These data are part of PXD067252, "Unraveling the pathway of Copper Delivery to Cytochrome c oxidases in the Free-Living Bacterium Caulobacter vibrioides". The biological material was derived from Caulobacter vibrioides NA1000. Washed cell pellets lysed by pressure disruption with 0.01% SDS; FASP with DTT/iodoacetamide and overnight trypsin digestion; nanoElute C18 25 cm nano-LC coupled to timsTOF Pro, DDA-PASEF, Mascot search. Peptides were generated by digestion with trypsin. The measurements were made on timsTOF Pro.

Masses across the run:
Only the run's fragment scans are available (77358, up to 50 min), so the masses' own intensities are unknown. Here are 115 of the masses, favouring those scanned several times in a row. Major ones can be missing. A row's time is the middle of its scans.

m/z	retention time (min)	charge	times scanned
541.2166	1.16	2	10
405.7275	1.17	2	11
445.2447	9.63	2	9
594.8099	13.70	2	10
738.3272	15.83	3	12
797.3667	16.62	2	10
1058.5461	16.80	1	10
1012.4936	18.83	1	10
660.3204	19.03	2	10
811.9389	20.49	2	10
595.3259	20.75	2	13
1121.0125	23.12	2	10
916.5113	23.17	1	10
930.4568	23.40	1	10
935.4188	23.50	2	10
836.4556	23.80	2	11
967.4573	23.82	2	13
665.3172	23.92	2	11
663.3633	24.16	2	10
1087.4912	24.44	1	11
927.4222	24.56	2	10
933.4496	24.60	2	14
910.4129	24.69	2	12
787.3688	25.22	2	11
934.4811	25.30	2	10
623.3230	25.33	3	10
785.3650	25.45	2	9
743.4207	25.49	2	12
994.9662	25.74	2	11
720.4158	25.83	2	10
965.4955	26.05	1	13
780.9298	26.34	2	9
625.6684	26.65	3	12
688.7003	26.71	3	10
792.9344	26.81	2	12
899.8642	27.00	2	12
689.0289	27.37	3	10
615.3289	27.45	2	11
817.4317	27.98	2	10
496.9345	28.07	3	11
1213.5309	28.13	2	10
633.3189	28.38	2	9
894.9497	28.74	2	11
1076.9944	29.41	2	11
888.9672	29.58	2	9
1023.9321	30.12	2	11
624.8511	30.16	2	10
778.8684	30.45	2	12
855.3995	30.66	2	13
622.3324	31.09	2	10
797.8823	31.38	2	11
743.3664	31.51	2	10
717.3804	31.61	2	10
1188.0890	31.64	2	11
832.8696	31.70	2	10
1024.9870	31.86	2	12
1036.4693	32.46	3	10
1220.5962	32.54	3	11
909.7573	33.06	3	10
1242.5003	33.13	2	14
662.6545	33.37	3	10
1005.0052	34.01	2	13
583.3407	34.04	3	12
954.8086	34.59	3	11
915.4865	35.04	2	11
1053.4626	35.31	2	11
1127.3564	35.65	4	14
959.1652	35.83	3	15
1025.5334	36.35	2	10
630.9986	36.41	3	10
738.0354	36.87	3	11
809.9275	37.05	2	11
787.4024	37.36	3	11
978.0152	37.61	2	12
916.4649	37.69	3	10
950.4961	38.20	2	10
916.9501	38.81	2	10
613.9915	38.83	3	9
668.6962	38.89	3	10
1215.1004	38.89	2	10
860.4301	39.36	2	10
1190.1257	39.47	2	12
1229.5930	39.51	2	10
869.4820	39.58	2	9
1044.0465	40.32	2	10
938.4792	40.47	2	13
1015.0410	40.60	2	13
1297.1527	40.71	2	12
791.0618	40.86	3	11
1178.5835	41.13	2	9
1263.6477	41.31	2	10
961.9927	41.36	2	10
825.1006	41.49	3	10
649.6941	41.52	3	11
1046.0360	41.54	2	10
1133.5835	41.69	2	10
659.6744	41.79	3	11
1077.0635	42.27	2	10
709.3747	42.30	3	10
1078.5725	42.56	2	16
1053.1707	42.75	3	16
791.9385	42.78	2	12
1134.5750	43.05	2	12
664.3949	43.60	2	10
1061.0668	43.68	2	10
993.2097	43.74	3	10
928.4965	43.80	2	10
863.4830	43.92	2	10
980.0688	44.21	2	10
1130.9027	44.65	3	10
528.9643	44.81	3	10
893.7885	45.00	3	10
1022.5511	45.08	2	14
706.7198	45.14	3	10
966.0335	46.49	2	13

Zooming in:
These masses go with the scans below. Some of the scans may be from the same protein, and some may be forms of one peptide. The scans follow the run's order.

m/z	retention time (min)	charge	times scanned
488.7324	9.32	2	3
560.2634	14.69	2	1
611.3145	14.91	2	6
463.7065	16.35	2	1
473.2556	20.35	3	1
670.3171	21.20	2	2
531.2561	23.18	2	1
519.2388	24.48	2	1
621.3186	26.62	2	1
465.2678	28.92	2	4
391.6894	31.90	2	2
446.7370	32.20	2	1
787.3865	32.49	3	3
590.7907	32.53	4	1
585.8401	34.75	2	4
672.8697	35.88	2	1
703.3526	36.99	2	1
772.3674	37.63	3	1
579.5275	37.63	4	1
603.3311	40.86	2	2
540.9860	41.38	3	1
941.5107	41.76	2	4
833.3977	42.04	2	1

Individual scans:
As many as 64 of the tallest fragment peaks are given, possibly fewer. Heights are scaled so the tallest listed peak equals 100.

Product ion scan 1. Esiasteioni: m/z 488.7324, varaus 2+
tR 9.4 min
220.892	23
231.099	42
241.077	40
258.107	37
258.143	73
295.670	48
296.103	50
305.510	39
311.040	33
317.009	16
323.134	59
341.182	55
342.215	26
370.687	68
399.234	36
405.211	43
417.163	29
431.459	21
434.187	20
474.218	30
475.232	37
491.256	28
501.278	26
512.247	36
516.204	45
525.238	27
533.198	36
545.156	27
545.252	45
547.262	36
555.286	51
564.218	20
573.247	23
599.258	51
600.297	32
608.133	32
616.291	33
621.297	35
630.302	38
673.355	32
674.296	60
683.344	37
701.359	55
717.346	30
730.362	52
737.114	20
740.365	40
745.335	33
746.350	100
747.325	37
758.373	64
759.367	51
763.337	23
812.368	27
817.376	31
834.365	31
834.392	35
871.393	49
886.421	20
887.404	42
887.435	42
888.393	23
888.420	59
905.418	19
Candidates:
1) AAAKTEEGEA (confidence 0.99)
Protein: Large ribosomal subunit protein bL21 (rplU, Q9ABB2)
Ions assigned: y3-H2O+ at 258.11, b4+ at 342.22, b8-H2O++ at 370.69, internal-TEEG at 417.16, y5-H2O+ at 516.20, b6-NH3+ at 555.29, a7+ at 673.36, b7-H2O+ at 683.34, b7+ at 701.36, b8-H2O+ at 740.37, y7-H2O+ at 745.34, b8+ at 758.37, y7+ at 763.34, y8-NH3+ at 817.38, y8+ at 834.39, b9+ at 887.40, y9-NH3+ at 888.39, y9+ at 905.42

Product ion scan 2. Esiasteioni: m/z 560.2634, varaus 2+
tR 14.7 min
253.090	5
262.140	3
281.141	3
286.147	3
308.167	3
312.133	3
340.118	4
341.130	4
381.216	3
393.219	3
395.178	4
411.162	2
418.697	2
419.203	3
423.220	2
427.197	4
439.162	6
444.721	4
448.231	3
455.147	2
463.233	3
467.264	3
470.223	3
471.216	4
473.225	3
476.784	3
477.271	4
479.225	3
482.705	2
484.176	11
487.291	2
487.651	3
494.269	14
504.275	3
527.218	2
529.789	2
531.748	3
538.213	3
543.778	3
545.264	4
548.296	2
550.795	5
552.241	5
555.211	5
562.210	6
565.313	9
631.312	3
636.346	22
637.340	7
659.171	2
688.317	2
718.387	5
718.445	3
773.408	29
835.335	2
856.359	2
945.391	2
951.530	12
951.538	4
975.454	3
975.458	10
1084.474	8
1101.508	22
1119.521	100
Candidates:
1) GSSDHAATFAR (confidence 0.99)
Protein: Glucosamine-6-phosphate deaminase (CCNA_00453, A0A0H3C5F8)
Ions assigned: y3+ at 393.22, internal-SDHA at 411.16, y8++ at 444.72, y9-H2O++ at 479.23, b5+ at 484.18, y4+ at 494.27, a6+ at 527.22, y10++ at 531.75, b6+ at 555.21, y5+ at 565.31, y6+ at 636.35, y7+ at 773.41, b9-H2O+ at 856.36, b10+ at 945.39, y9+ at 975.46

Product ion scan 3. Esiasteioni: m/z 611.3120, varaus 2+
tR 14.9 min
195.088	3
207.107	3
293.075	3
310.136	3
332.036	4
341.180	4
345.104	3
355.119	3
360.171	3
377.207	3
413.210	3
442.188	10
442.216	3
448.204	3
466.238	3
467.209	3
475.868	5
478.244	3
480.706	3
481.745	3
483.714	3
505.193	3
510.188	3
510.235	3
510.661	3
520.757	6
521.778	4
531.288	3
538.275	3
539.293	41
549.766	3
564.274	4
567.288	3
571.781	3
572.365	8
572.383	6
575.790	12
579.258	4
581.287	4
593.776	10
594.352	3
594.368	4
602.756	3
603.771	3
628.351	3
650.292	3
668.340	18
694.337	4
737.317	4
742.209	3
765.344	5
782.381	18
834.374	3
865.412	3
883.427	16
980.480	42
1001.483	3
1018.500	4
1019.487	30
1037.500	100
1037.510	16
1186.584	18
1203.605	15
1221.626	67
Candidates:
1) ALGPTNEPTHGK (confidence 0.99)
Protein: DUF2849 domain-containing protein (CCNA_01176, A0A0H3C8U1)
Ions assigned: internal-HG at 195.09, y8++ at 442.22, y9-H2O++ at 481.75, y5+ at 539.29, y11-NH3++ at 567.29, y11++ at 575.79, y6+ at 668.34, y7-NH3+ at 765.34, y7+ at 782.38, y8-H2O+ at 865.41, y8+ at 883.43, y9+ at 980.48, b10-NH3+ at 1001.48, b10+ at 1018.50, y10-H2O+ at 1019.49, y10+ at 1037.50, precursor+ at 1221.63

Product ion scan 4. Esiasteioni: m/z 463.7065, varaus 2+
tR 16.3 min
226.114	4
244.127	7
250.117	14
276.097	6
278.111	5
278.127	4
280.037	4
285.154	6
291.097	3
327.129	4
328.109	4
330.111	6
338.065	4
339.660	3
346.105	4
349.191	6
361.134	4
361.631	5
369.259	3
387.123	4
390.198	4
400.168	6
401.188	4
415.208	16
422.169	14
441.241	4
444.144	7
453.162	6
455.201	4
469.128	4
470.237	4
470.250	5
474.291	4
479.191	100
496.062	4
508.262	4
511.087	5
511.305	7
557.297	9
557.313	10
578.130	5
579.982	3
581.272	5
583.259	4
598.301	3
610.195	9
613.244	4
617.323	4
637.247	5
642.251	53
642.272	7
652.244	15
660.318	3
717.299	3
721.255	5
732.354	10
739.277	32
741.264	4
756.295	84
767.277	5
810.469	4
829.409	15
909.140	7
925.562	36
Candidates:
1) GINYGC[Carbamidomethyl]DK (confidence 0.99)
Protein: Nodulation protein N (CCNA_00991, A0A0H3C8C7)
Ions assigned: y2-H2O+ at 244.13, internal-NY-CO at 250.12, internal-NY at 278.11, b3+ at 285.15, y3+ at 422.17, y4+ at 479.19, y5+ at 642.25, y6-NH3+ at 739.28, y6+ at 756.30

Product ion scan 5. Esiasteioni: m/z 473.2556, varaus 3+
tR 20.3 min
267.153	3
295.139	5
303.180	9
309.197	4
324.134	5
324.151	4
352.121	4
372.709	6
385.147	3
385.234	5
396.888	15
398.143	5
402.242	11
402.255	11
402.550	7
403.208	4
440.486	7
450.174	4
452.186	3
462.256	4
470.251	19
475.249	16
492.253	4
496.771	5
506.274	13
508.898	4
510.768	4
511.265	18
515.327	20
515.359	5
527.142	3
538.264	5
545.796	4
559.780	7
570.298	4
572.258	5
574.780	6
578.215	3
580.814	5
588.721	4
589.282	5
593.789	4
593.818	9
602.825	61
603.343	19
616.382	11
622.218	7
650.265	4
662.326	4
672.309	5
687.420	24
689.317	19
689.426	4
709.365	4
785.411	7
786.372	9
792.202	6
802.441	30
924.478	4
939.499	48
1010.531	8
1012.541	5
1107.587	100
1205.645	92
Candidates:
1) AAAPPAHDATLVQR (confidence 0.99)
Protein: AtzE family amidohydrolase (CCNA_02696, A0A0H3CAH9)
Ions assigned: y2+ at 303.18, y3+ at 402.24, internal-PPAH at 403.21, y8++ at 470.25, y9-H2O++ at 496.77, y4+ at 515.33, y10-NH3++ at 545.80, y11-H2O++ at 593.82, y11++ at 602.83, y5+ at 616.38, y6+ at 687.42, y7-NH3+ at 785.41, y7+ at 802.44, y8+ at 939.50, y9+ at 1010.53, y10+ at 1107.59

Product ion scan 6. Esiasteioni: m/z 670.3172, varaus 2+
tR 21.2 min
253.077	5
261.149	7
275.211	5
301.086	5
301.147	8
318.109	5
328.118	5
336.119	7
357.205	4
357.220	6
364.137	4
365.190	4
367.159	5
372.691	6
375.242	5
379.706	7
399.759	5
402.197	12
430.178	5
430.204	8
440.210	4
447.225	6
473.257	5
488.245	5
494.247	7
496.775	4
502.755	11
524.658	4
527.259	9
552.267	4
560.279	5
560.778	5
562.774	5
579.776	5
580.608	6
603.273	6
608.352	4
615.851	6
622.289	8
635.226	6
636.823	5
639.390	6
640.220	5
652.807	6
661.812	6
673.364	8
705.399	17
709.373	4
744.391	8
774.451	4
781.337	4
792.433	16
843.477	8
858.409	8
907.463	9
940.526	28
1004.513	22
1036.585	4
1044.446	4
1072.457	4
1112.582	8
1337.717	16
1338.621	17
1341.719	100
Candidates:
1) GYDPDSPPHLNK (confidence 0.99)
Protein: Glucosamine-6-phosphate deaminase (CCNA_00453, A0A0H3C5F8)
Ions assigned: b3-H2O+ at 318.11, b3+ at 336.12, y3-NH3+ at 357.22, internal-HLN at 365.19, y9-NH3++ at 494.25, y9++ at 502.76, y10++ at 560.28, y10++ isotope at 560.78, y5+ at 608.35, b6+ at 635.23, precursor-NH3++ at 661.81, y6+ at 705.40, y7+ at 792.43, y8+ at 907.46, y9+ at 1004.51

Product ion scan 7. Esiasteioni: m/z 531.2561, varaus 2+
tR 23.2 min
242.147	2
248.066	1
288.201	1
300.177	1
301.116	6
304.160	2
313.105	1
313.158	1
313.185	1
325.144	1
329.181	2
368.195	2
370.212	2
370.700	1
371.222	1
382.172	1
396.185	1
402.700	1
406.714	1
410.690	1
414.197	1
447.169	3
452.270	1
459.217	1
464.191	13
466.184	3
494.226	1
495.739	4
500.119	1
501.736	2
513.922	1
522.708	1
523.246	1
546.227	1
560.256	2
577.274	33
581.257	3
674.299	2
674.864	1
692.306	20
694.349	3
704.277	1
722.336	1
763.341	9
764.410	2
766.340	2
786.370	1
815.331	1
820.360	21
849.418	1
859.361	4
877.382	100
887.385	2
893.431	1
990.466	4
Candidates:
1) ALGGADLC[Carbamidomethyl]ER (confidence 0.99)
Protein: Ribosomal RNA small subunit methyltransferase A (rsmA, Q9A7N5)
Ions assigned: b3+ at 242.15, internal-GGAD at 301.12, y2+ at 304.16, b5+ at 370.21, y6++ at 382.17, y7++ at 410.69, y3-NH3+ at 447.17, y3+ at 464.19, y9++ at 495.74, y4-NH3+ at 560.26, y4+ at 577.27, y5-H2O+ at 674.30, y5+ at 692.31, y6+ at 763.34, y7+ at 820.36, y8-H2O+ at 859.36, y8+ at 877.38, b9+ at 887.39, y9+ at 990.47

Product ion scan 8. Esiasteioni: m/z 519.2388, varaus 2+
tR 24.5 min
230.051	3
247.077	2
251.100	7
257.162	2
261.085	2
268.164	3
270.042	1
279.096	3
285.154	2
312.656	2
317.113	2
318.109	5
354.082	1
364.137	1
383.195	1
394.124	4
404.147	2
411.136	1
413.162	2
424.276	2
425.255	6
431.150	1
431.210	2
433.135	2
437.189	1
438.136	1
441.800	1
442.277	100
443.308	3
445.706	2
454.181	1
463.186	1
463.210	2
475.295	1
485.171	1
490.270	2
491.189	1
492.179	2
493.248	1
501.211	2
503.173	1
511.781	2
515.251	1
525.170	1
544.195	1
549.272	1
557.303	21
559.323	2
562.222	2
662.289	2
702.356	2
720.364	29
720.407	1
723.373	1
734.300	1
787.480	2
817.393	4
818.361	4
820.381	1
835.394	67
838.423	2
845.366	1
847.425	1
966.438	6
Candidates:
1) AMDYDPAVR (confidence 0.99)
Protein: AtzE family amidohydrolase (CCNA_02696, A0A0H3CAH9)
Ions assigned: internal-DY-CO at 251.10, y2-NH3+ at 257.16, internal-PAV at 268.16, internal-DY at 279.10, b3+ at 318.11, internal-DPAV at 383.20, internal-DYD at 394.12, y4-NH3+ at 425.26, y4+ at 442.28, y5+ at 557.30, y6-H2O+ at 702.36, y6+ at 720.36, y7-NH3+ at 818.36, y7+ at 835.39, y8+ at 966.44

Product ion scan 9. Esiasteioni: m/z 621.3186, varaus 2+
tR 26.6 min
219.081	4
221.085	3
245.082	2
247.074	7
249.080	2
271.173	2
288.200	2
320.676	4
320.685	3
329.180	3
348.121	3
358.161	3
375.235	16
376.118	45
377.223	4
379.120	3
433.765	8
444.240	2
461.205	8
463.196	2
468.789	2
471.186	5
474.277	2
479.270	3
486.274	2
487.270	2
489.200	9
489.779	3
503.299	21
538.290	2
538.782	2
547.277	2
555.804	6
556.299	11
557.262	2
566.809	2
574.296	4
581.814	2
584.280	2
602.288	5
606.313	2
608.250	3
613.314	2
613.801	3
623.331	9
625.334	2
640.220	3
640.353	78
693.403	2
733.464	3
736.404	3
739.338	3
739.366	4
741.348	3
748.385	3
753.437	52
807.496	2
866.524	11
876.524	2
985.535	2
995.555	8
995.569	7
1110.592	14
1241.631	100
Candidates:
1) MDEIIHQSLR (confidence 0.99)
Protein: MarR/EmrR family transcriptional regulator (CCNA_00924, A0A0H3C5Y3)
Ions assigned: a2+ at 219.08, b2+ at 247.07, y2-NH3+ at 271.17, y2+ at 288.20, y5++ at 320.68, internal-QSL at 329.18, a3+ at 348.12, internal-DEI at 358.16, y3+ at 375.24, b3+ at 376.12, y6++ at 377.22, y7++ at 433.77, a4+ at 461.21, b4-H2O+ at 471.19, y4-NH3+ at 486.27, b4+ at 489.20, y8-NH3++ at 489.78, y4+ at 503.30, y9-NH3++ at 547.28, y9++ at 555.80, b5-H2O+ at 584.28, b5+ at 602.29, y5-NH3+ at 623.33, y5+ at 640.35, y6-NH3+ at 736.40, b6+ at 739.34, y6+ at 753.44, y7+ at 866.52, y8+ at 995.57, y9+ at 1110.59, precursor+ at 1241.63

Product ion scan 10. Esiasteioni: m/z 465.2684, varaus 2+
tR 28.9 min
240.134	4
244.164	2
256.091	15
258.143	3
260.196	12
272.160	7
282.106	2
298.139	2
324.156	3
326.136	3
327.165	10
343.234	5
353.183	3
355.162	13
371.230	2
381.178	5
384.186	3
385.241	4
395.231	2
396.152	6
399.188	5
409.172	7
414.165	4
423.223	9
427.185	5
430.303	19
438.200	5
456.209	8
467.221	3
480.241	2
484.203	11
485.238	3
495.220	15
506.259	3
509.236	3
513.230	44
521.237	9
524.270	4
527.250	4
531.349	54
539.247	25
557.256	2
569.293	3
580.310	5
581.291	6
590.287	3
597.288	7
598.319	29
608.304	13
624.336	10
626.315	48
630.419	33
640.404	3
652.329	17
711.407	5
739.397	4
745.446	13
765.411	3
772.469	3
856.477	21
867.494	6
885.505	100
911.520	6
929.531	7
Candidates:
1) SPDLLASVK (confidence 0.90)
Protein: a variant or close relative of Glucosamine-6-phosphate deaminase (CCNA_00453, A0A0H3C5F8)
Ions assigned: b3-H2O+ at 282.11, y6+ at 630.42, y7+ at 745.45, b8-H2O+ at 765.41, precursor+ at 929.53

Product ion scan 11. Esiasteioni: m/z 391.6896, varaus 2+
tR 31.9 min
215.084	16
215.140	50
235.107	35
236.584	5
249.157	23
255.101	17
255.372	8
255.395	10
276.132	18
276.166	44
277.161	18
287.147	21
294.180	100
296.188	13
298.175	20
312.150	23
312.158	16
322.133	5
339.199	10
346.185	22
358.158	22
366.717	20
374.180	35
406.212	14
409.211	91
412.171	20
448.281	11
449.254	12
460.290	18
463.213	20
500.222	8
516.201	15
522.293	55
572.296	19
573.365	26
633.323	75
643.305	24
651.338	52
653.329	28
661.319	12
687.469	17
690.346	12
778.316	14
Candidates: unassigned

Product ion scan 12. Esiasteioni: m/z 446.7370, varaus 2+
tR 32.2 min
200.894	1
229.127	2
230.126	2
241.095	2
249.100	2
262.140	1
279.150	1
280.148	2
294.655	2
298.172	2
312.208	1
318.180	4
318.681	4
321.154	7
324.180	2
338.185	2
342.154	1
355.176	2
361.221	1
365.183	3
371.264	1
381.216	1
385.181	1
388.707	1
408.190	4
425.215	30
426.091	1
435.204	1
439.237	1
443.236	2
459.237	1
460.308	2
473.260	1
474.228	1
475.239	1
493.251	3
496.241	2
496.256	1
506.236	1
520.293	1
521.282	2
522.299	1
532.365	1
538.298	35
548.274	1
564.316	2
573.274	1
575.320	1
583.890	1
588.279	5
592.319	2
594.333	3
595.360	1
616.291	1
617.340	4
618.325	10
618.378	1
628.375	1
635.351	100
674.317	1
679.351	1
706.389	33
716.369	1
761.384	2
Candidates:
1) WAPLSYR (confidence 0.99)
Protein: DUF2849 domain-containing protein (CCNA_01176, A0A0H3C8U1)
Ions assigned: a2+ at 230.13, y5++ at 318.18, y2-NH3+ at 321.15, y2+ at 338.19, b3+ at 355.18, y3-NH3+ at 408.19, y3+ at 425.22, y4-H2O+ at 520.29, y4+ at 538.30, y5-H2O+ at 617.34, y5-NH3+ at 618.33, y5+ at 635.35, y6+ at 706.39

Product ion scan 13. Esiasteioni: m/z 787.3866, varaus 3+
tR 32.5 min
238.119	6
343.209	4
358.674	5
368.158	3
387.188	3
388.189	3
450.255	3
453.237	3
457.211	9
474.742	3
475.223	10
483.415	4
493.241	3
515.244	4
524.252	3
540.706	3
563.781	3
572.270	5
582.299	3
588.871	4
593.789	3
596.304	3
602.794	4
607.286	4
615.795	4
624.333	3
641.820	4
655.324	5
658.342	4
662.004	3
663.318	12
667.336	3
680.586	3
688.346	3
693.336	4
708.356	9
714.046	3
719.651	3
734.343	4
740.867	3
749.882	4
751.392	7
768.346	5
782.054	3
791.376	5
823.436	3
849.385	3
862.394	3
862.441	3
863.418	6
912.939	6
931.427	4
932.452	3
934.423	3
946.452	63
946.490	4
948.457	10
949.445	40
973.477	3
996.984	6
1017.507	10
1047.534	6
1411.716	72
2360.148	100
Candidates:
1) HETPAPTGASPPSLAPASTHMFR (confidence 0.99)
Protein: Glucosamine-6-phosphate deaminase (CCNA_00453, A0A0H3C5F8)
Ions assigned: b7-H2O++ at 358.67, b3+ at 368.16, b8-H2O++ at 387.19, y3+ at 453.24, b10++ at 475.22, b12++ at 572.27, b13++ at 615.80, b14-H2O++ at 663.32, b7+ at 734.34, y14-H2O++ at 740.87, y14++ at 749.88, b8+ at 791.38, b9+ at 862.39, y18++ at 912.94, b10-H2O+ at 931.43, y8+ at 946.45, y19++ at 948.46, b10+ at 949.45, y20++ at 996.98, y9+ at 1017.51, y21++ at 1047.53, y13+ at 1411.72, precursor+ at 2360.15

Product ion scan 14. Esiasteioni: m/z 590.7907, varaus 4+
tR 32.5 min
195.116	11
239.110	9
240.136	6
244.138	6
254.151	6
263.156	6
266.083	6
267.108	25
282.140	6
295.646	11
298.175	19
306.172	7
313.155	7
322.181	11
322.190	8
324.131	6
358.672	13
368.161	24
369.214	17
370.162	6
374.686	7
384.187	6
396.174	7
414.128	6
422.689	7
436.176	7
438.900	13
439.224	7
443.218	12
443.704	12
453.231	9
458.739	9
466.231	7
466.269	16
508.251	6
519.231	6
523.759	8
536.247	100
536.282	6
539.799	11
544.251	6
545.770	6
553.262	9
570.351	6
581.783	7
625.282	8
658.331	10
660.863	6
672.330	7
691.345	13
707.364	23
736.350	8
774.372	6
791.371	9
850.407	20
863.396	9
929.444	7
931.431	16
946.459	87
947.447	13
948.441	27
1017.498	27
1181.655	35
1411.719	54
Same neutral mass as scan 13, in a different charge state and at about the same time. The peaks in common include that scan's b3+, b8+, y3+, y8+, y9+ and y13+.
Candidates:
1) HETPAPTGASPPSLAPASTHMFR (confidence 0.99)
Protein: Glucosamine-6-phosphate deaminase (CCNA_00453, A0A0H3C5F8)
Ions assigned: a2+ at 239.11, internal-APA at 240.14, b2+ at 267.11, y4++ at 295.65, internal-PSL at 298.18, y2+ at 322.19, b7-H2O++ at 358.67, b3+ at 368.16, internal-PSLA at 369.21, y12+++ at 438.90, y3+ at 453.23, internal-PPSLA at 466.27, a5+ at 508.25, b11++ at 523.76, b5+ at 536.25, internal-PASTHM at 625.28, b14++ at 672.33, y5+ at 691.35, b8+ at 791.37, y8-NH3+ at 929.44, b10-H2O+ at 931.43, y8+ at 946.46, y9+ at 1017.50, y13+ at 1411.72

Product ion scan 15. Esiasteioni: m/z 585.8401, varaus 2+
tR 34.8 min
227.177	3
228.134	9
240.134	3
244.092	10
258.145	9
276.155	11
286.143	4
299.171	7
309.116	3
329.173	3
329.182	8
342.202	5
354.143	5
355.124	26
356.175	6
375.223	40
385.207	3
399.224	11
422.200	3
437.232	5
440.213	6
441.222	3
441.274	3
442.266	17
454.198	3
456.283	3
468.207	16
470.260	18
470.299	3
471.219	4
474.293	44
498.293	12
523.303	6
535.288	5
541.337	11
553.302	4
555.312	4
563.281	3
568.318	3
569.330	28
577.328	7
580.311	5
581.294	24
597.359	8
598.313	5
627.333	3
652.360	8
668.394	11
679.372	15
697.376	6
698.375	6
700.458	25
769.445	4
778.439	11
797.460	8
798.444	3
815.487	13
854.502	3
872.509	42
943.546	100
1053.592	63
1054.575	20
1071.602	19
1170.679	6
Candidates:
1) VQAGDLLVVEK (confidence 0.99)
Protein: Large ribosomal subunit protein bL21 (rplU, Q9ABB2)
Ions assigned: b2+ at 228.13, internal-AGD at 244.09, y2-H2O+ at 258.15, y2+ at 276.16, b3+ at 299.17, internal-DLL at 342.20, y3+ at 375.22, internal-GDLL at 399.22, y4-H2O+ at 456.28, b5+ at 471.22, y4+ at 474.29, precursor-NH3++ at 577.33, b7-H2O+ at 679.37, y6+ at 700.46, b8-H2O+ at 778.44, y7+ at 815.49, y8-H2O+ at 854.50, y8+ at 872.51, y9+ at 943.55, y10-H2O+ at 1053.59, y10-NH3+ at 1054.58, y10+ at 1071.60

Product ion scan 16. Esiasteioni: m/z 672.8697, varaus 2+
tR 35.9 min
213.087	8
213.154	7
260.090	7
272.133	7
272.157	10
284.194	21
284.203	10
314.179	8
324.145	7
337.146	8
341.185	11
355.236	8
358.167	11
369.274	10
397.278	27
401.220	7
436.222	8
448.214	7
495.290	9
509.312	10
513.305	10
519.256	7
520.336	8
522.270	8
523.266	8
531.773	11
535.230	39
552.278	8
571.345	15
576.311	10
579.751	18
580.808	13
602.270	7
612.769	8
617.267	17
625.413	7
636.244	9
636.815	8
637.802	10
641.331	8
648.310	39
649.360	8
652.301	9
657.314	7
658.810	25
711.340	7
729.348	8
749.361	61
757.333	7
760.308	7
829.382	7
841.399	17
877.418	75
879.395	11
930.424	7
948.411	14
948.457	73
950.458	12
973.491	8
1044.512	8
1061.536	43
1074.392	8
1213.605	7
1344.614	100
Candidates:
1) LAVIAQTLC[Carbamidomethyl]EAR (confidence 0.99)
Protein: Ribosomal RNA small subunit methyltransferase A (rsmA, Q9A7N5)
Ions assigned: b3+ at 284.19, internal-AVIA at 355.24, y3-NH3+ at 358.17, b4+ at 397.28, y9-H2O++ at 522.27, y4+ at 535.23, y10++ at 580.81, y5+ at 648.31, y6+ at 749.36, y7+ at 877.42, y8+ at 948.46, y9-NH3+ at 1044.51, y9+ at 1061.54

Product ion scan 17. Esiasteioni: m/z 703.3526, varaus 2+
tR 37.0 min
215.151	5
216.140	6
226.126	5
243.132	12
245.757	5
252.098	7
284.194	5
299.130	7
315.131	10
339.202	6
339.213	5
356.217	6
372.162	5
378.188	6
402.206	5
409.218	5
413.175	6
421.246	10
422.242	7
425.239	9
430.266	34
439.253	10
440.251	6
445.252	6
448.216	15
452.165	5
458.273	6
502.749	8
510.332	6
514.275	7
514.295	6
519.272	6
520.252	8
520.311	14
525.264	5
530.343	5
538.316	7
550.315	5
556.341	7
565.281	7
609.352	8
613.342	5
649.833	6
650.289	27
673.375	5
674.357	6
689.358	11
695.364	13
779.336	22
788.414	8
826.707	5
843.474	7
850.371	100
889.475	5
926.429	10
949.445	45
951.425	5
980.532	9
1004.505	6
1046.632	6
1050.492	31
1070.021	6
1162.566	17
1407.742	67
Candidates:
1) EILTVAEMAASDR (confidence 0.99)
Protein: Bifunctional NAD(P)H-hydrate repair enzyme (nnrE, A0A0H3C9N6)
Ions assigned: b2+ at 243.13, b3+ at 356.22, b4-H2O+ at 439.25, y4+ at 448.22, b5-H2O+ at 538.32, b5+ at 556.34, b6-H2O+ at 609.35, y6+ at 650.29, y7+ at 779.34, y8+ at 850.37, y9+ at 949.45, y10+ at 1050.49

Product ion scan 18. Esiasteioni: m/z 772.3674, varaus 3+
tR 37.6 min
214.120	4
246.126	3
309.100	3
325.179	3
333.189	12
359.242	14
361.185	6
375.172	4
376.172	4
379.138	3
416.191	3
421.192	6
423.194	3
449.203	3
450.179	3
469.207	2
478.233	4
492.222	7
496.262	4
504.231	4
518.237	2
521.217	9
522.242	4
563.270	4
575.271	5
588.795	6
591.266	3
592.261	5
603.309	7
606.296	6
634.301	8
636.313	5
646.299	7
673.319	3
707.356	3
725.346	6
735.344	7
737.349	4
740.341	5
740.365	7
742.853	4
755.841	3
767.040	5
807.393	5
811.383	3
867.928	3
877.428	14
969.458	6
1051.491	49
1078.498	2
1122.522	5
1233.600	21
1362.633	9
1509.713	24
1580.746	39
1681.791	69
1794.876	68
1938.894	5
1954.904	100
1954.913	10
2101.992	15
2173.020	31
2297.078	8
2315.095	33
Candidates:
1) AAAFC[Carbamidomethyl]LTAFEGGELHHEDLAR (confidence 0.99)
Protein: AtzE family amidohydrolase (CCNA_02696, A0A0H3CAH9)
Ions assigned: b3+ at 214.12, a4+ at 333.19, y3+ at 359.24, b4+ at 361.19, internal-C[Carbamidomethyl]LT at 375.17, internal-FC[Carbamidomethyl]L at 421.19, internal-TAFE at 449.20, internal-AAFC[Carbamidomethyl] at 450.18, b5+ at 521.22, internal-FC[Carbamidomethyl]LT at 522.24, y10++ at 588.80, y5+ at 603.31, b6+ at 634.30, y12-NH3++ at 673.32, a7+ at 707.36, b7+ at 735.34, y6+ at 740.37, y7+ at 877.43, y17-NH3++ at 969.46, y18++ at 1051.49, y19-NH3++ at 1078.50, y20++ at 1122.52, y11+ at 1233.60, y12+ at 1362.63, y13+ at 1509.71, y14+ at 1580.75, y15+ at 1681.79, y16+ at 1794.88, y17+ at 1954.90, y18+ at 2101.99, y19+ at 2173.02, precursor+ at 2315.10

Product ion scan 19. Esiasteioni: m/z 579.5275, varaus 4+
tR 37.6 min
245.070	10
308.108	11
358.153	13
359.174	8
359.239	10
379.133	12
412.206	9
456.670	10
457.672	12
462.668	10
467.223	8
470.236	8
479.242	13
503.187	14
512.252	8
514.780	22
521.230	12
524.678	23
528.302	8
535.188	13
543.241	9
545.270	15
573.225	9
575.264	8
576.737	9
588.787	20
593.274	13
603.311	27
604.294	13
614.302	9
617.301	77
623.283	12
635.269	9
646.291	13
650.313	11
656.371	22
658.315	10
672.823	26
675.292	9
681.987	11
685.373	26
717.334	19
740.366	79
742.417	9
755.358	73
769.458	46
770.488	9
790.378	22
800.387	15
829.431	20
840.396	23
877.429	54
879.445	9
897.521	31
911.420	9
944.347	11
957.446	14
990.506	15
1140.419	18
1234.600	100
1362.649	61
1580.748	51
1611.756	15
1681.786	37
Same neutral mass as scan 18, in a different charge state and at about the same time. Shared peaks include that scan's y3+, y5+, y6+, y7+, y10++, y12+, y14+ and y15+.
Candidates:
1) AAAFC[Carbamidomethyl]LTAFEGGELHHEDLAR (confidence 0.99)
Protein: AtzE family amidohydrolase (CCNA_02696, A0A0H3CAH9)
Ions assigned: internal-FC[Carbamidomethyl] at 308.11, y3+ at 359.24, precursor-NH3++++ at 575.26, y10++ at 588.79, y5+ at 603.31, y11++ at 617.30, y12-H2O++ at 672.82, b7-H2O+ at 717.33, y6+ at 740.37, y13++ at 755.36, y7+ at 877.43, y8+ at 990.51, y12+ at 1362.65, y14+ at 1580.75, y15+ at 1681.79

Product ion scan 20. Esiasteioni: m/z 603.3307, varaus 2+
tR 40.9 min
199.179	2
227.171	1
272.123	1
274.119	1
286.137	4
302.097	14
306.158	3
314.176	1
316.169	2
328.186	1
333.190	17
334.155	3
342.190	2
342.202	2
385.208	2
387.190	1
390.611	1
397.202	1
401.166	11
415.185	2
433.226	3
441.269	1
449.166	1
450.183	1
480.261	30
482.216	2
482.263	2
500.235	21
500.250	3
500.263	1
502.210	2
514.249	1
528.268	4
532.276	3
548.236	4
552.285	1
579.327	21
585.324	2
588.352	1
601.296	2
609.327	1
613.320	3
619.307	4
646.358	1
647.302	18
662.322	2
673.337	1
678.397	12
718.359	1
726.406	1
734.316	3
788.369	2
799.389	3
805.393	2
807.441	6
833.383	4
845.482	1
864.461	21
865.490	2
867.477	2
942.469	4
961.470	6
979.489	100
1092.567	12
Candidates:
1) LIDGEVVFWK (confidence 0.99)
Protein: DUF2849 domain-containing protein (CCNA_01176, A0A0H3C8U1)
Ions assigned: a2+ at 199.18, b2+ at 227.17, internal-IDG at 286.14, internal-DGE at 302.10, internal-FW-CO at 306.16, y2-NH3+ at 316.17, internal-EVV at 328.19, y2+ at 333.19, internal-FW at 334.16, b3+ at 342.20, internal-GEVV at 385.21, internal-DGEV at 401.17, internal-IDGE at 415.19, internal-VFW at 433.23, y3+ at 480.26, b5+ at 528.27, y4+ at 579.33, b6-H2O+ at 609.33, y5+ at 678.40, b7+ at 726.41, y6+ at 807.44, y7+ at 864.46, y8-H2O+ at 961.47, y8+ at 979.49, y9+ at 1092.57

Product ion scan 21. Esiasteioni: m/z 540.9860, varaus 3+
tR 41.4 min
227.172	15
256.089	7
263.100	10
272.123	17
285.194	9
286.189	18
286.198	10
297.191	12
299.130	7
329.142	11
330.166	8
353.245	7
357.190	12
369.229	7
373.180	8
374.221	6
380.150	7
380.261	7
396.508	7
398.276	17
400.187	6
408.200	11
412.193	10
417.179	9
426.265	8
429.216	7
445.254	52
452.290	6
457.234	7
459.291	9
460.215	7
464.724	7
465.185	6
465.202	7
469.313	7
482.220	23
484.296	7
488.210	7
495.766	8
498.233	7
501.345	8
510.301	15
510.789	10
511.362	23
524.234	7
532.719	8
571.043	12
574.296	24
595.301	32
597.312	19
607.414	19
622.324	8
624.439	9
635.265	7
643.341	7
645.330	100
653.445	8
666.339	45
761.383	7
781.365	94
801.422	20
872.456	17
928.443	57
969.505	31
Candidates:
1) LLAGALLPAGVAEAAQR (confidence 0.99)
Protein: AtzE family amidohydrolase (CCNA_02696, A0A0H3CAH9)
Ions assigned: b2+ at 227.17, internal-AEA at 272.12, y3-NH3+ at 357.19, y3+ at 374.22, a5+ at 398.28, b5+ at 426.27, y4+ at 445.25, y5+ at 574.30, y6+ at 645.33, y8+ at 801.42, y9+ at 872.46, y10+ at 969.51
Probably mixed in: GPFDAIFC[Carbamidomethyl]R, charge 2, m/z 541.76; its peaks: b4+ at 417.18, y3+ at 482.22, b5+ at 488.21, y4+ at 595.30, y5+ at 666.34, y6+ at 781.37

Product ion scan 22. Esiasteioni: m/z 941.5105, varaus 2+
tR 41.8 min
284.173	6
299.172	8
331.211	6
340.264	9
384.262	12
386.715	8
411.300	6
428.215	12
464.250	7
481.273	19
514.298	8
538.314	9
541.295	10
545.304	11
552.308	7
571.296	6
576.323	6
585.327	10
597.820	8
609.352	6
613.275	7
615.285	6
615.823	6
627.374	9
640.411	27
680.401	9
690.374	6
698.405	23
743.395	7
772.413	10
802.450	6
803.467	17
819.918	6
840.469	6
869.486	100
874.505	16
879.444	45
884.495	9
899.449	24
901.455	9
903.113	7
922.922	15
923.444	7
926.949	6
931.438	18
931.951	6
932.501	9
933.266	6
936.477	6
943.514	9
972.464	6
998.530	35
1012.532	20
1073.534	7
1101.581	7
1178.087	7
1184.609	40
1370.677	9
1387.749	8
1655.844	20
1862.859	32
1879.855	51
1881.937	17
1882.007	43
Candidates: unassigned

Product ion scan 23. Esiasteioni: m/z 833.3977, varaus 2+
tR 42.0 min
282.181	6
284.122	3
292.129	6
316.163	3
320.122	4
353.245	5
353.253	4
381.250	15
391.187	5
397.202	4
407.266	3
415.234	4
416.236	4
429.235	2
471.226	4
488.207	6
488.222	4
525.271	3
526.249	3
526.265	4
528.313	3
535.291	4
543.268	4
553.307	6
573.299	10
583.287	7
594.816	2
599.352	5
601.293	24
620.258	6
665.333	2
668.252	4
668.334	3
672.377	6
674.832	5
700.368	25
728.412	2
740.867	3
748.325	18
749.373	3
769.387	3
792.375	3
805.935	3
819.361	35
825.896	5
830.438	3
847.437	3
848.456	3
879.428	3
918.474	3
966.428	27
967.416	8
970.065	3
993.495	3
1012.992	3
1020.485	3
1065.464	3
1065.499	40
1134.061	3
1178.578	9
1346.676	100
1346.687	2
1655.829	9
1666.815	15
Candidates:
1) DGFPALVFAQNDESR (confidence 0.99)
Protein: Glucosamine-6-phosphate deaminase (CCNA_00453, A0A0H3C5F8)
Ions assigned: internal-PAL at 282.18, a3+ at 292.13, internal-FPA at 316.16, b3+ at 320.12, internal-PALV at 381.25, y3+ at 391.19, b5+ at 488.21, b6-H2O+ at 583.29, internal-PALVFA at 599.35, b6+ at 601.29, y5+ at 620.26, y12-NH3++ at 665.33, a7+ at 672.38, b7+ at 700.37, y6+ at 748.33, y7+ at 819.36, b8+ at 847.44, b9+ at 918.47, y8+ at 966.43, y9+ at 1065.50, y10+ at 1178.58, y12+ at 1346.68

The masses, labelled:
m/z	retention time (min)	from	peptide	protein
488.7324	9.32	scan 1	AAAKTEEGEA	rplU
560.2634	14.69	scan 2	GSSDHAATFAR	Glucosamine-6-phosphate deaminase (A0A0H3C5F8)
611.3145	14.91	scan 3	ALGPTNEPTHGK	DUF2849 domain-containing protein (A0A0H3C8U1)
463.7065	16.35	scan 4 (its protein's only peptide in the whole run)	GINYGC[Carbamidomethyl]DK	Nodulation protein N (A0A0H3C8C7) (rests on one peptide)
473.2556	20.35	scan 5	AAAPPAHDATLVQR	AtzE family amidohydrolase (A0A0H3CAH9)
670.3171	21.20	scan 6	GYDPDSPPHLNK	Glucosamine-6-phosphate deaminase (A0A0H3C5F8)
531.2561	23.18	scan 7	ALGGADLC[Carbamidomethyl]ER	rsmA
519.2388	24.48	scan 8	AMDYDPAVR	AtzE family amidohydrolase (A0A0H3CAH9)
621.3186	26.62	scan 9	MDEIIHQSLR	MarR/EmrR family transcriptional regulator (A0A0H3C5Y3)
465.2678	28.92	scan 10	SPDLLASVK	a variant or close relative of Glucosamine-6-phosphate deaminase (A0A0H3C5F8)
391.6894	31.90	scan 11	not assigned	-
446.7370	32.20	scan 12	WAPLSYR	DUF2849 domain-containing protein (A0A0H3C8U1)
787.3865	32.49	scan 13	HETPAPTGASPPSLAPASTHMFR	Glucosamine-6-phosphate deaminase (A0A0H3C5F8)
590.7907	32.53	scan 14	HETPAPTGASPPSLAPASTHMFR	Glucosamine-6-phosphate deaminase (A0A0H3C5F8)
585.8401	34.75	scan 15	VQAGDLLVVEK	rplU
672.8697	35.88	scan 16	LAVIAQTLC[Carbamidomethyl]EAR	rsmA
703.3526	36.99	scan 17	EILTVAEMAASDR	nnrE
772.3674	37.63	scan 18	AAAFC[Carbamidomethyl]LTAFEGGELHHEDLAR	AtzE family amidohydrolase (A0A0H3CAH9)
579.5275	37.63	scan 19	AAAFC[Carbamidomethyl]LTAFEGGELHHEDLAR	AtzE family amidohydrolase (A0A0H3CAH9)
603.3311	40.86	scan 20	LIDGEVVFWK	DUF2849 domain-containing protein (A0A0H3C8U1)
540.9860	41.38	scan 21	LLAGALLPAGVAEAAQR	AtzE family amidohydrolase (A0A0H3CAH9)
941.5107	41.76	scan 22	not assigned	-
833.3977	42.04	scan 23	DGFPALVFAQNDESR	Glucosamine-6-phosphate deaminase (A0A0H3C5F8)

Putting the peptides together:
- Scans 1 and 15: 2 peptides of Large ribosomal subunit protein bL21 (rplU, Q9ABB2). These scans cover residues 14-24 and 162-171 of its 171 residues.
- Scans 2, 6, 10, 13, 14 and 23: 5 peptides of Glucosamine-6-phosphate deaminase (CCNA_00453, A0A0H3C5F8) or of its close relatives.
- Scans 3, 12 and 20: 3 peptides of DUF2849 domain-containing protein (CCNA_01176, A0A0H3C8U1). These scans cover residues 9-18, 67-73 and 78-89 of its 119 residues.
- Scans 5, 8, 18, 19 and 21: 4 peptides of AtzE family amidohydrolase (CCNA_02696, A0A0H3CAH9). These scans cover residues 96-109, 303-323, 325-333 and 336-352 of its 464 residues.
- Scans 7 and 16: 2 peptides of Ribosomal RNA small subunit methyltransferase A (rsmA, Q9A7N5). These scans cover residues 149-160 and 219-228 of its 258 residues.